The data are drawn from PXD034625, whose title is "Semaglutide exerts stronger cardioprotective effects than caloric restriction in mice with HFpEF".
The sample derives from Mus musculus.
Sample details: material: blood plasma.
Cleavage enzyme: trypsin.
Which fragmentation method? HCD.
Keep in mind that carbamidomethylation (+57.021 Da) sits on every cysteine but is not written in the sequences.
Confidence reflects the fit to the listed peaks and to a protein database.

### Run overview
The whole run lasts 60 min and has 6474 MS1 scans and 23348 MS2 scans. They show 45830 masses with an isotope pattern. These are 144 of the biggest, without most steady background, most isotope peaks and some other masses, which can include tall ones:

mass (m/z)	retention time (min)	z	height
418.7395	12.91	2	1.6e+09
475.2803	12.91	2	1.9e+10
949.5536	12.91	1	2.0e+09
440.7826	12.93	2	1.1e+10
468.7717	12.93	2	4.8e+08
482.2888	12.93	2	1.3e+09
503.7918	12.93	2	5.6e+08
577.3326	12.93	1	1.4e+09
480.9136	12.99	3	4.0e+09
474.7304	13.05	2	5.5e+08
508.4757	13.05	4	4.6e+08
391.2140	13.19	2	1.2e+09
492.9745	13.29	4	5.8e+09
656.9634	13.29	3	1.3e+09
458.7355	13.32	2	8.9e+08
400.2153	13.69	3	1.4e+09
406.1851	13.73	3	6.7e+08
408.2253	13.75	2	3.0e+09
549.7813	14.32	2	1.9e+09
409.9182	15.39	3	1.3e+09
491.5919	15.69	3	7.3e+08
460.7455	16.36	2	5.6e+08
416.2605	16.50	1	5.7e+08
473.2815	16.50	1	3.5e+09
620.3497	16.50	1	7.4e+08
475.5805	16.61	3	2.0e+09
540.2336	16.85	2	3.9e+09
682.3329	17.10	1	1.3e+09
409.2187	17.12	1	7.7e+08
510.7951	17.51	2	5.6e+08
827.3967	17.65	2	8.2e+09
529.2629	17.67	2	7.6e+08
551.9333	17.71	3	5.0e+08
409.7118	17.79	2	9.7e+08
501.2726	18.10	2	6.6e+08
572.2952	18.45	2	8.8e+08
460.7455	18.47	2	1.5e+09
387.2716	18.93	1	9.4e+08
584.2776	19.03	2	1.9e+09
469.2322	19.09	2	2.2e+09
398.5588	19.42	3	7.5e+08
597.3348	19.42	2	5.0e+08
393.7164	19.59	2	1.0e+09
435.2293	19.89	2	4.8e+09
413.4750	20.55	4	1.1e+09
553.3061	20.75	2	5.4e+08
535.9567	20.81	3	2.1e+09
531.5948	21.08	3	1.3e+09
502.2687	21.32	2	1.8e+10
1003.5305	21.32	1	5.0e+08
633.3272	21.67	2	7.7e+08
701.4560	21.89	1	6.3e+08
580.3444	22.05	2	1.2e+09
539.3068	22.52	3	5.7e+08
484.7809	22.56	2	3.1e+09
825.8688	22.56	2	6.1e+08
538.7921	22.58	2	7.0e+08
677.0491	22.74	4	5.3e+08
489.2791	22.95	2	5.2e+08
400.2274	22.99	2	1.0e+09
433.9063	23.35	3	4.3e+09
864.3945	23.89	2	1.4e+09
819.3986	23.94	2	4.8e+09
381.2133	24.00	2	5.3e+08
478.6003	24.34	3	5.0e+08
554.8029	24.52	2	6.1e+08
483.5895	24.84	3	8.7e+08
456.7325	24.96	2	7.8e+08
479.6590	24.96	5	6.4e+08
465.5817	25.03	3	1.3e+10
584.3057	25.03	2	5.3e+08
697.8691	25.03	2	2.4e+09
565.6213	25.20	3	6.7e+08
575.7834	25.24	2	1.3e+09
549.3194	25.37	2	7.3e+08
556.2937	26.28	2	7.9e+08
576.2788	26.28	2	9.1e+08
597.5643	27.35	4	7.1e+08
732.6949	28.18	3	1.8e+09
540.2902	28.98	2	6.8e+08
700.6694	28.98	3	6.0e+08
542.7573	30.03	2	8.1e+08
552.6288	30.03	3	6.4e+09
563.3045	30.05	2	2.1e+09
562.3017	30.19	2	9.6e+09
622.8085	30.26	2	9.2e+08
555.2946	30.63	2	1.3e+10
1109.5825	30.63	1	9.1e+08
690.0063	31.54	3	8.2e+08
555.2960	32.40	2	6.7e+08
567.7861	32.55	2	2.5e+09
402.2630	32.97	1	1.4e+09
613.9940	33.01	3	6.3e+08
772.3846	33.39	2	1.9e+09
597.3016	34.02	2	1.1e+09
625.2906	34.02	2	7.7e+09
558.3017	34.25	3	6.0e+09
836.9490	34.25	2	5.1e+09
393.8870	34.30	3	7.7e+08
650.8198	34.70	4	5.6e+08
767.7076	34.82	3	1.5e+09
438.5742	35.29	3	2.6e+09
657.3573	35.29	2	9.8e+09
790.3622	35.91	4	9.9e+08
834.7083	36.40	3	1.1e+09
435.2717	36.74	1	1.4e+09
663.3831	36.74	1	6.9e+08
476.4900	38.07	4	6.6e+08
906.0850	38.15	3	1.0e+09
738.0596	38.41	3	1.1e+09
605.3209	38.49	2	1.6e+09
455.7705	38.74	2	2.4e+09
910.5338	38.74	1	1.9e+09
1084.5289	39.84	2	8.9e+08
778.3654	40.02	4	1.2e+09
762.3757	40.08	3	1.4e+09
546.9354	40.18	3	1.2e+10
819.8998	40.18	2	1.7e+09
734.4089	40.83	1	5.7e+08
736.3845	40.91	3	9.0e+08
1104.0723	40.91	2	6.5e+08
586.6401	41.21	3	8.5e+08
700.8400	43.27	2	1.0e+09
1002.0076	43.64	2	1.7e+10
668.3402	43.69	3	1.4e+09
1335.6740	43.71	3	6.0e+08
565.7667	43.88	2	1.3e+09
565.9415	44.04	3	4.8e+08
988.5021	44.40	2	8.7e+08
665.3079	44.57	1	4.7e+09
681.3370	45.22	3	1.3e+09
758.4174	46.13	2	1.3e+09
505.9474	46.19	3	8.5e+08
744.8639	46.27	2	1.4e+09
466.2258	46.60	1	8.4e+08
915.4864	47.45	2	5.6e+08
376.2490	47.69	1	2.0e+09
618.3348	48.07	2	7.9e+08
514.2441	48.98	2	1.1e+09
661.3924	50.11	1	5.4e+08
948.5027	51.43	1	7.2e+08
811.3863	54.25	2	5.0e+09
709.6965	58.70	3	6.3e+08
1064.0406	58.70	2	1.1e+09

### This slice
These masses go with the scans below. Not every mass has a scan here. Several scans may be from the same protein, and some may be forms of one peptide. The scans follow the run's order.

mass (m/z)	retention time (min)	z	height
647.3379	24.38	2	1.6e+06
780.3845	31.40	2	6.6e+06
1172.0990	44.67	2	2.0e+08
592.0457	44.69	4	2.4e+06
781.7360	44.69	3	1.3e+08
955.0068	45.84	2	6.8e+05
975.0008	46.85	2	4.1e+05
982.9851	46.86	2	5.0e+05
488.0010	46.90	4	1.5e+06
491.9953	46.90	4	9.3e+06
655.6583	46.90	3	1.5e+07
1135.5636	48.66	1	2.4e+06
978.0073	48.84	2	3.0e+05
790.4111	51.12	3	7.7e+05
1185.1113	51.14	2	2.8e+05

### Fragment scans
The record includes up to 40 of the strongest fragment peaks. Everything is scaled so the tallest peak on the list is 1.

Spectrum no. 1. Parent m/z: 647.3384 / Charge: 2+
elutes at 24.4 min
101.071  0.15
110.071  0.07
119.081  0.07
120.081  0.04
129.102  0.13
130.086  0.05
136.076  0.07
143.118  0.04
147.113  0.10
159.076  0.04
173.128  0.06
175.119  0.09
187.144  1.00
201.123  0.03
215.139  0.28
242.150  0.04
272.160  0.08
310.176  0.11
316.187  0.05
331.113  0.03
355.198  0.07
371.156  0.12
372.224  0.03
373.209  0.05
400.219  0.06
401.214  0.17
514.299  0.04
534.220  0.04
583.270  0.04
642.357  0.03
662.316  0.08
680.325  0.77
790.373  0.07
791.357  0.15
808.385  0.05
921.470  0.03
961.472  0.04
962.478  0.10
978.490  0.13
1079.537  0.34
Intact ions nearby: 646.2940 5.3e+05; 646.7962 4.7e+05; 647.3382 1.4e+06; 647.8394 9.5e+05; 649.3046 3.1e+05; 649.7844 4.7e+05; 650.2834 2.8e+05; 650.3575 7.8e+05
First choice: TITGLQPGTDYK
Match probability: 99%
From: Fibronectin (Fn1, P11276)
Marked peaks:
101.07: imm Q
129.10: y1-H2O
130.09: y1-NH3
136.08: imm Y
147.11: y1
159.08: internal-TG
187.14: a2
215.14: b2
242.15: internal-LQ
272.16: internal-ITG
310.18: y2
316.19: b3
355.20: b4-H2O
371.16: internal-PGTD
373.21: b4
400.22: internal-TGLQ
534.22: internal-PGTDY
583.27: y5
662.32: y6-H2O
680.33: y6
790.37: y7-H2O
791.36: y7-NH3
808.39: y7
921.47: y8
961.47: y9-NH3
978.49: y9
1079.54: y10

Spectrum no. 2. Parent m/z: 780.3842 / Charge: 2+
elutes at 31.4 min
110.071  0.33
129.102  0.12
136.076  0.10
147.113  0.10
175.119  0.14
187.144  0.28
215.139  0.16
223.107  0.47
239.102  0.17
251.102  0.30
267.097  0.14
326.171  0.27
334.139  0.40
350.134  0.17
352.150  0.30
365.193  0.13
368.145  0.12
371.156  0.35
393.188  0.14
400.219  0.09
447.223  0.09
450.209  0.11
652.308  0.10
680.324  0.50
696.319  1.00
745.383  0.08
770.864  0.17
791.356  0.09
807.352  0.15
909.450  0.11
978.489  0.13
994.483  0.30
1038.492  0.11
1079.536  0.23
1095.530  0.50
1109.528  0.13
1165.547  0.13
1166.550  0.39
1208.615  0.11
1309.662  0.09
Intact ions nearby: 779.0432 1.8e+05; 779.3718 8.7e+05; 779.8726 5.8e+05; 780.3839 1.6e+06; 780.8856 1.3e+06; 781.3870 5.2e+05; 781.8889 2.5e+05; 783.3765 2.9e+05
First choice: no confident match

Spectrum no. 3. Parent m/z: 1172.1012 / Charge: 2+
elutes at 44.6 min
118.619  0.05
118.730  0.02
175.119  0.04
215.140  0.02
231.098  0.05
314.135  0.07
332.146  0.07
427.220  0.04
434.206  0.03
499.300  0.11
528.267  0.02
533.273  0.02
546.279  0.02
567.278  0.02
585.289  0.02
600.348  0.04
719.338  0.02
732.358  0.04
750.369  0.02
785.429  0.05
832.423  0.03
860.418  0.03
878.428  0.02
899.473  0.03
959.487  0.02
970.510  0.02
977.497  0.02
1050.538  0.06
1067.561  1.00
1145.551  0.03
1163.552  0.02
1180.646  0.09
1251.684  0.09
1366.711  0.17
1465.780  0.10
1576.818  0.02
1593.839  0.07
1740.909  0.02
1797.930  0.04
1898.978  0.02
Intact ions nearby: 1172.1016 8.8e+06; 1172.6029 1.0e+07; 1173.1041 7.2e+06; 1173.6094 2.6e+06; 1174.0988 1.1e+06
First choice: TETITGFQVDAIPANGQTPVQR
Match probability: 99%
From: Fibronectin (Fn1, P11276)
Marked peaks:
175.12: y1
215.14: internal-TI
231.10: b2
314.14: b3-H2O
332.15: b3
427.22: b4-H2O
434.21: internal-TGFQ
499.30: y4
528.27: b5-H2O
546.28: b5
585.29: b6-H2O
600.35: y5
732.36: b7-H2O
750.37: b7
785.43: y7
860.42: b8-H2O
878.43: b8
899.47: y8
959.49: b9-H2O
970.51: y9
977.50: b9
1050.54: y10-NH3
1067.56: y10
1145.55: b11-H2O
1163.55: b11
1180.65: y11
1251.68: y12
1366.71: y13
1465.78: y14
1576.82: y15-NH3
1593.84: y15
1740.91: y16
1797.93: y17
1898.98: y18

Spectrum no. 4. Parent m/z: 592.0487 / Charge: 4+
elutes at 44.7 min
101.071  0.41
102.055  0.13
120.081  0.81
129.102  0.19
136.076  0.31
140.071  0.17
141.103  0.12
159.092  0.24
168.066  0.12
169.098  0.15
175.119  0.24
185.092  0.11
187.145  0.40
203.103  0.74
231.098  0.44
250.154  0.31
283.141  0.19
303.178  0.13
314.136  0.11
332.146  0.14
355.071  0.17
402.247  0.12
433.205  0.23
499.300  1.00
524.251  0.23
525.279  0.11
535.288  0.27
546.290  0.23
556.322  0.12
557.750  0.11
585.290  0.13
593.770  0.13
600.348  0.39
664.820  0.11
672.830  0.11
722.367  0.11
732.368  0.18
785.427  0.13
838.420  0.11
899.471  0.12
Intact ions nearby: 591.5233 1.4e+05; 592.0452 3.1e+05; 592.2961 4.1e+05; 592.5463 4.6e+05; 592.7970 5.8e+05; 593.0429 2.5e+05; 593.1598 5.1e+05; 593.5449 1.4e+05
First choice: TETITGFQVDAIPANGQTPVQR and a sodium ion in place of a proton (+21.982 Da), position not fixed by the fragments
Match probability: 40%
Other contenders: another sequence or form [60%]
From: Fibronectin (Fn1, P11276), if the peptide is right
Marked peaks:
101.07: imm Q
102.06: imm E
120.08: imm F
141.10: internal-PA-CO
169.10: internal-PA
175.12: y1
203.10: a2
231.10: b2
250.15: y4(2+)
283.14: internal-PAN
303.18: y2
314.14: b3-H2O
332.15: b3
402.25: y3
499.30: y4
525.28: y10-H2O(2+)
585.29: b6-H2O
600.35: y5
785.43: y7
899.47: y8

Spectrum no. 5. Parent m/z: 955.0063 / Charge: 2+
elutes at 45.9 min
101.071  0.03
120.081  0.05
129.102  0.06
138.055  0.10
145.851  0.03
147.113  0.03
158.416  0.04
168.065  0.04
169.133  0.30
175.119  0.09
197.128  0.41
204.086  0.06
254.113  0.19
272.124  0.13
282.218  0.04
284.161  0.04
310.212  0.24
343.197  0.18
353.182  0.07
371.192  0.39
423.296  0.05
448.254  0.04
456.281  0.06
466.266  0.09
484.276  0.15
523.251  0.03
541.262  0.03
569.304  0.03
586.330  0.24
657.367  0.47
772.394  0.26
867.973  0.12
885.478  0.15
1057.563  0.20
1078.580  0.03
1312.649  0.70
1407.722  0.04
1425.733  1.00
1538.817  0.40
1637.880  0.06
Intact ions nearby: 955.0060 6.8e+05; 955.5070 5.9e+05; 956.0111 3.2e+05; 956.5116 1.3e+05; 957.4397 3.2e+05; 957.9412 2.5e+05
First choice: SSPVIID[Dehydrated]ASTAIDAPSNLR
Match probability: 60%
Other contenders: SSPVIIDAS[Dehydrated]TAIDAPSNLR [30%]
From: Fibronectin (Fn1, P11276)
Marked peaks for the leading candidate:
169.13: internal-PV-CO
175.12: y1
197.13: internal-PV
254.11: b3-H2O
272.12: b3
284.16: internal-SPV
310.21: internal-PVI
343.20: a4
353.18: b4-H2O
371.19: b4
423.30: internal-PVII
456.28: a5
466.27: b5-H2O
484.28: b5
569.30: y5-NH3
586.33: y5
657.37: y6
772.39: y7
867.97: y17(2+)
885.48: y8
1057.56: y10
1312.65: y13
1407.72: y14-H2O
1425.73: y14
1538.82: y15
1637.88: y16

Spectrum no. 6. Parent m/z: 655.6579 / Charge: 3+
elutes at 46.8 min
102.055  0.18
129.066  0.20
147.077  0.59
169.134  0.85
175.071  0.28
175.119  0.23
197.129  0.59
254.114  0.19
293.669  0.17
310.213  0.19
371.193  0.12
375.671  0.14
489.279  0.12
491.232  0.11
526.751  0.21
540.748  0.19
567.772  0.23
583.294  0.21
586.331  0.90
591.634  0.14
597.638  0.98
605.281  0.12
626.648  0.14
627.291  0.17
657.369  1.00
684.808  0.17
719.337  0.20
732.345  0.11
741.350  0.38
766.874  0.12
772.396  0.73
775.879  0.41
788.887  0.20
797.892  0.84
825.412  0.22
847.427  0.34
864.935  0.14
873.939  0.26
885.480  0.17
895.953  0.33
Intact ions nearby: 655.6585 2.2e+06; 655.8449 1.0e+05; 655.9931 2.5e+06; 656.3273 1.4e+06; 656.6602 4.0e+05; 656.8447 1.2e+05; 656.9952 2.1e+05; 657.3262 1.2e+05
First choice: SSPVIIDASTAIDAPSNLR + a calcium ion in place of two protons (+37.947 Da) (site open)
Match probability: 90%
From: Fibronectin (Fn1, P11276)
Marked peaks:
147.08: a2
169.13: internal-PV-CO
175.07: b2
175.12: y1
197.13: internal-PV
254.11: b3-H2O
293.67: y5(2+)
310.21: internal-PVI
371.19: b4
489.28: y4
586.33: y5
597.64: y17(3+)
626.65: y18(3+)
657.37: y6
684.81: y13(2+)
732.35: y14-H2O(2+)
741.35: y14(2+)
772.40: y7
788.89: y15-H2O(2+)
797.89: y15(2+)
847.43: y16(2+)
885.48: y8
895.95: y17(2+)

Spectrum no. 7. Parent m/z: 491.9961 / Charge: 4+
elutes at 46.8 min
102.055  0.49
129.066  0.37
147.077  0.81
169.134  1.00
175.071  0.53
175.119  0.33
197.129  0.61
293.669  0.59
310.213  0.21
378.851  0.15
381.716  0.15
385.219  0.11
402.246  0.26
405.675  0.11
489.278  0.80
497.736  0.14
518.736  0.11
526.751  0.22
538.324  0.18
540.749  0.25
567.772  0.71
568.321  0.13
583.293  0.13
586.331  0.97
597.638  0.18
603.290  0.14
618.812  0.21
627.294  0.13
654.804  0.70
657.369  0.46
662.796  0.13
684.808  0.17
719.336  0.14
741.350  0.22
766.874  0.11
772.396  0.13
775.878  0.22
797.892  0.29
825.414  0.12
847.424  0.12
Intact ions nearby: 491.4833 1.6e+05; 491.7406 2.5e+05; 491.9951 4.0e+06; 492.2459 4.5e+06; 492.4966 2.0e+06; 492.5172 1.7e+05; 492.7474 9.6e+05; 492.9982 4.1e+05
The same neutral mass as scan 6, at another charge and at about the same time. A modification may sit on another residue here, which would move the fragments between the two sites. Recurring here: scan 6's y4, y5, y5(2+), y6, y13(2+), y14(2+), y15(2+) and y16(2+).
First choice: SSPVIIDASTAIDAPSNLR, carrying a calcium ion in place of two protons (+37.947 Da) at an undetermined site
Match probability: 90%
From: Fibronectin (Fn1, P11276)
Marked peaks:
147.08: a2
169.13: internal-PV-CO
175.07: b2
175.12: y1
197.13: internal-PV
293.67: y5(2+)
310.21: internal-PVI
385.22: y3-NH3
402.25: y3
405.68: y7(2+)
489.28: y4
497.74: y9(2+)
538.32: internal-PVIID
568.32: y5-H2O
586.33: y5
627.29: y12(2+)
657.37: y6
684.81: y13(2+)
741.35: y14(2+)
797.89: y15(2+)
847.42: y16(2+)

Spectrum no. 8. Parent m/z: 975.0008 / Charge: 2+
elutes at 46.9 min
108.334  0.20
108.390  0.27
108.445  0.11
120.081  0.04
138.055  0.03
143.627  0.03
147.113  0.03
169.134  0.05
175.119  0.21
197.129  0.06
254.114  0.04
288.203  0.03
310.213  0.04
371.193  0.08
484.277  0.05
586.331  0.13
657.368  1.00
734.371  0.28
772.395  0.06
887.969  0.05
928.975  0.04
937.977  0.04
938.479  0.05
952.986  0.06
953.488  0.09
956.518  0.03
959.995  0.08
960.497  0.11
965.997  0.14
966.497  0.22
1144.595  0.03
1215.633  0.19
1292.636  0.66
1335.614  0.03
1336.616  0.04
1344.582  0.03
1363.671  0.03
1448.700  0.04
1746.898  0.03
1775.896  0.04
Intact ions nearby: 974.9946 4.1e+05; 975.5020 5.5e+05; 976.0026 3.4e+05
Against scan 6, this peptide measures about 15.96 Da lighter. Recurring here: scan 6's b4, y1, y5, y6 and y7. Shifted by that mass, divided by the ion's charge: that scan's y17(2+) to 887.97.
First choice: SSPVIIDASTAIDAPSNLR, carrying a sodium ion in place of a proton (+21.982 Da) at an undetermined site
Match probability: 90%
From: Fibronectin (Fn1, P11276)
Marked peaks:
169.13: internal-PV-CO
175.12: y1
197.13: internal-PV
254.11: b3-H2O
288.20: y2
310.21: internal-PVI
371.19: b4
484.28: b5
586.33: y5
657.37: y6
734.37: b7
772.40: y7
887.97: y17(2+)
956.52: y9
966.00: p-H2O(2+)
966.50: p-NH3(2+)
1144.60: y11
1215.63: y12
1292.64: b13
1335.61: y13-NH3
1336.62: y13-NH3 13C
1363.67: b14
1448.70: y14-NH3

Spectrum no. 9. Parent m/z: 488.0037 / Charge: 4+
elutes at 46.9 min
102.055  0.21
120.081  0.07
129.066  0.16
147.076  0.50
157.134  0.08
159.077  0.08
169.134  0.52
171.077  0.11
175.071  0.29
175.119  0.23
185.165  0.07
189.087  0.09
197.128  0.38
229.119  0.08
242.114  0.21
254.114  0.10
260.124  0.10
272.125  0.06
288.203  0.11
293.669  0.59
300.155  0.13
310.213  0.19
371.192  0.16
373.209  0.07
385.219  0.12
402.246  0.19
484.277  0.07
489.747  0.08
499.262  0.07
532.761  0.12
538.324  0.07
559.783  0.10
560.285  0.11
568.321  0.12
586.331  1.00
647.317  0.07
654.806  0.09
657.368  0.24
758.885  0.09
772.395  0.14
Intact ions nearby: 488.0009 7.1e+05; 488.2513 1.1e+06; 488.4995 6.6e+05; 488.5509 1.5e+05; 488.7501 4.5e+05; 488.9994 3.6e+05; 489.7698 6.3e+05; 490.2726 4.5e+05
Same neutral mass as scan 8, at another charge and at about the same time. A modification may sit on another residue here, which would move the fragments between the two sites. The peaks in common include scan 8's b4, b5, y1, y2, y5 and y6.
First choice: SSPVIIDASTAIDAPSNLR, carrying a sodium ion in place of a proton (+21.982 Da) at an undetermined site
Match probability: 90%
From: Fibronectin (Fn1, P11276)
Marked peaks:
147.08: a2
159.08: internal-AS
169.13: internal-PV-CO
171.08: internal-ST-H2O
175.07: b2
175.12: y1
189.09: internal-ST
197.13: internal-PV
229.12: internal-ID
242.11: internal-AST-H2O
254.11: b3-H2O
260.12: internal-AST
272.13: b3
288.20: y2
293.67: y5(2+)
300.16: internal-IDA
310.21: internal-PVI
371.19: b4
373.21: internal-STAI
385.22: y3-NH3
402.25: y3
484.28: b5
538.32: internal-PVIID
568.32: y5-H2O
586.33: y5
657.37: y6

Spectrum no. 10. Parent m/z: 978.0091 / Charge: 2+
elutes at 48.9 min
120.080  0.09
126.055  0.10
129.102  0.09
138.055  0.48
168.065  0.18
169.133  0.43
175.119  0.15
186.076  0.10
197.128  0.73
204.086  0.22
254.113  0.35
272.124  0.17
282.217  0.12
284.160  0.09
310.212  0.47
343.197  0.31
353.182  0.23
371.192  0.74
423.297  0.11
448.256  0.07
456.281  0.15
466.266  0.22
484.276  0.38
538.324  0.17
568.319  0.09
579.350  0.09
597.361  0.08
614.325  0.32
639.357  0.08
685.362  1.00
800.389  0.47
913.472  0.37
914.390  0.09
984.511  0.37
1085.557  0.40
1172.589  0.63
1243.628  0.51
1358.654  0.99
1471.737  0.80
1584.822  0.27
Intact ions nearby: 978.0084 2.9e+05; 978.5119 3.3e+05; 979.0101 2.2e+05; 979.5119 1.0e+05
Against scan 8, this peptide measures about 6.02 Da heavier. Recurring here: that scan's b4, b5 and y1.
First choice: SSPVIIDASTAIDAPS[Formyl]NLR
Match probability: 85%
Other contenders: another sequence or form [15%]
From: Fibronectin (Fn1, P11276)
Marked peaks:
169.13: internal-PV-CO
175.12: y1
197.13: internal-PV
254.11: b3-H2O
272.12: b3
284.16: internal-SPV
310.21: internal-PVI
343.20: a4
353.18: b4-H2O
371.19: b4
423.30: internal-PVII
456.28: a5
466.27: b5-H2O
484.28: b5
538.32: internal-PVIID
579.35: b6-H2O
597.36: b6
614.33: y5
685.36: y6
800.39: y7
913.47: y8
984.51: y9
1085.56: y10
1172.59: y11
1243.63: y12
1358.65: y13
1471.74: y14
1584.82: y15

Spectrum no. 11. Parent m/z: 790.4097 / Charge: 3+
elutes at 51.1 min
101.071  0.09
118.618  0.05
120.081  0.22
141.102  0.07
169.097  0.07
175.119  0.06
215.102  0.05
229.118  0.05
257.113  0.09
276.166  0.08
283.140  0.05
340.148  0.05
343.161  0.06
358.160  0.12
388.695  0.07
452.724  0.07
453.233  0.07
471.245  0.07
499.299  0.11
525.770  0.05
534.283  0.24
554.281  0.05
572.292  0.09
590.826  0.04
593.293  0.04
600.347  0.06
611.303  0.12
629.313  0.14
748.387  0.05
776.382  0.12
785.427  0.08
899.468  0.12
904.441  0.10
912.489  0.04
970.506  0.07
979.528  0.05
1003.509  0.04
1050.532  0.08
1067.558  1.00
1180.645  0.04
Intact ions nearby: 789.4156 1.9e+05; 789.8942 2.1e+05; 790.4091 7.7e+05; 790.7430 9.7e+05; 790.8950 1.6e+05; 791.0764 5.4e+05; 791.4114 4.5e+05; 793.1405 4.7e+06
Relative to scan 3, this peptide measures about 26.02 Da heavier. The peaks in common include that scan's y1, y4, y5, y7, y8, y9, y10 and y11. Shifted by that mass: scan 3's b2 to 257.11, b3 to 358.16, b5 to 572.29, b7 to 776.38, b8 to 904.44.
First choice: [Delta:H(2)C(2)]-TETITGFQVDAIPANGQTPVQR
Match probability: 85%
Other contenders: another sequence or form [15%]
From: Fibronectin (Fn1, P11276)
Marked peaks:
101.07: imm Q
120.08: imm F
141.10: internal-PA-CO
169.10: internal-PA
175.12: y1
215.10: internal-VD
229.12: a2
257.11: b2
283.14: internal-PAN
340.15: b3-H2O
343.16: internal-QVD
358.16: b3
453.23: b4-H2O
471.25: b4
499.30: y4
525.77: y10-NH3(2+)
534.28: y10(2+)
554.28: b5-H2O
572.29: b5
590.83: y11(2+)
600.35: y5
611.30: b6-H2O
629.31: b6
748.39: a7
776.38: b7
785.43: y7
899.47: y8
904.44: b8
970.51: y9
1003.51: b9
1050.53: y10-NH3
1067.56: y10
1180.65: y11

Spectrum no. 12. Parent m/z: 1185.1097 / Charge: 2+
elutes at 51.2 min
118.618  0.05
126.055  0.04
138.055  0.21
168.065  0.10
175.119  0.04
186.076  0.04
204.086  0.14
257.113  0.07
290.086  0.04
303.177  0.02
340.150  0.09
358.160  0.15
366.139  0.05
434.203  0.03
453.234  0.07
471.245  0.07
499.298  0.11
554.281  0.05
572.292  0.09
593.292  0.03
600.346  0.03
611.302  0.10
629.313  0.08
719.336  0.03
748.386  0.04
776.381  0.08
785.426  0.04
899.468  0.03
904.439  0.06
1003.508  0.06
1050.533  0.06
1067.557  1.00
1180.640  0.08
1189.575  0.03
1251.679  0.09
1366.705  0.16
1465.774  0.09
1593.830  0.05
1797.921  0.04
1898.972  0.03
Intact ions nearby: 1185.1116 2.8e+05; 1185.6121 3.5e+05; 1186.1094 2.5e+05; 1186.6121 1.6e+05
Same neutral mass as scan 11, at another charge and at about the same time. Recurring here: that scan's b9, y1, y4, y5, y7, y8, y10 and y11.
First choice: [Delta:H(2)C(2)]-TETITGFQVDAIPANGQTPVQR
Match probability: 85%
Other contenders: another sequence or form [15%]
From: Fibronectin (Fn1, P11276)
Marked peaks:
175.12: y1
257.11: b2
303.18: y2
340.15: b3-H2O
358.16: b3
434.20: internal-TGFQ
453.23: b4-H2O
471.25: b4
499.30: y4
554.28: b5-H2O
572.29: b5
600.35: y5
611.30: b6-H2O
629.31: b6
748.39: a7
776.38: b7
785.43: y7
899.47: y8
904.44: b8
1003.51: b9
1050.53: y10-NH3
1067.56: y10
1180.64: y11
1189.58: b11
1251.68: y12
1366.71: y13
1465.77: y14
1593.83: y15
1797.92: y17
1898.97: y18

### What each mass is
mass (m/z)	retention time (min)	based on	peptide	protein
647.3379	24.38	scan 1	TITGLQPGTDYK	Fn1
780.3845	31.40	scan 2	unknown	-
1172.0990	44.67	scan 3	TETITGFQVDAIPANGQTPVQR	Fn1
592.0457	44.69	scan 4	TETITGFQVDAIPANGQTPVQR + a sodium ion in place of a proton (+21.982 Da) (site open) (only a guess)	Fn1, if the peptide is right
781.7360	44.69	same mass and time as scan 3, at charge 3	TETITGFQVDAIPANGQTPVQR	Fn1
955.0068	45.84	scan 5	SSPVIID[Dehydrated]ASTAIDAPSNLR (site uncertain)	Fn1
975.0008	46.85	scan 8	SSPVIIDASTAIDAPSNLR and a sodium ion in place of a proton (+21.982 Da), position not fixed by the fragments	Fn1
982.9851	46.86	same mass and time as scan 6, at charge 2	SSPVIIDASTAIDAPSNLR with a calcium ion in place of two protons (+37.947 Da); the site is not settled	Fn1
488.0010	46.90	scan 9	SSPVIIDASTAIDAPSNLR plus a sodium ion in place of a proton (+21.982 Da), site not determined	Fn1
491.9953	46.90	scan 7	SSPVIIDASTAIDAPSNLR with a calcium ion in place of two protons (+37.947 Da) (unlocalised)	Fn1
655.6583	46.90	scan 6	SSPVIIDASTAIDAPSNLR, carrying a calcium ion in place of two protons (+37.947 Da) at an undetermined site	Fn1
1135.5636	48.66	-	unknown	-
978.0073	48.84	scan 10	SSPVIIDASTAIDAPS[Formyl]NLR	Fn1
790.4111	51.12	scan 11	[Delta:H(2)C(2)]-TETITGFQVDAIPANGQTPVQR	Fn1
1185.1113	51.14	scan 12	[Delta:H(2)C(2)]-TETITGFQVDAIPANGQTPVQR	Fn1

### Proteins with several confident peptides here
- Scans 1, 3, 5, 6, 7, 8, 9, 10, 11 and 12: 3 peptides of Fibronectin (Fn1, P11276). These scans cover residues 1928-1949, 1959-1970 and 1982-2000 of its 2477 residues. Scan 4 may belong here too.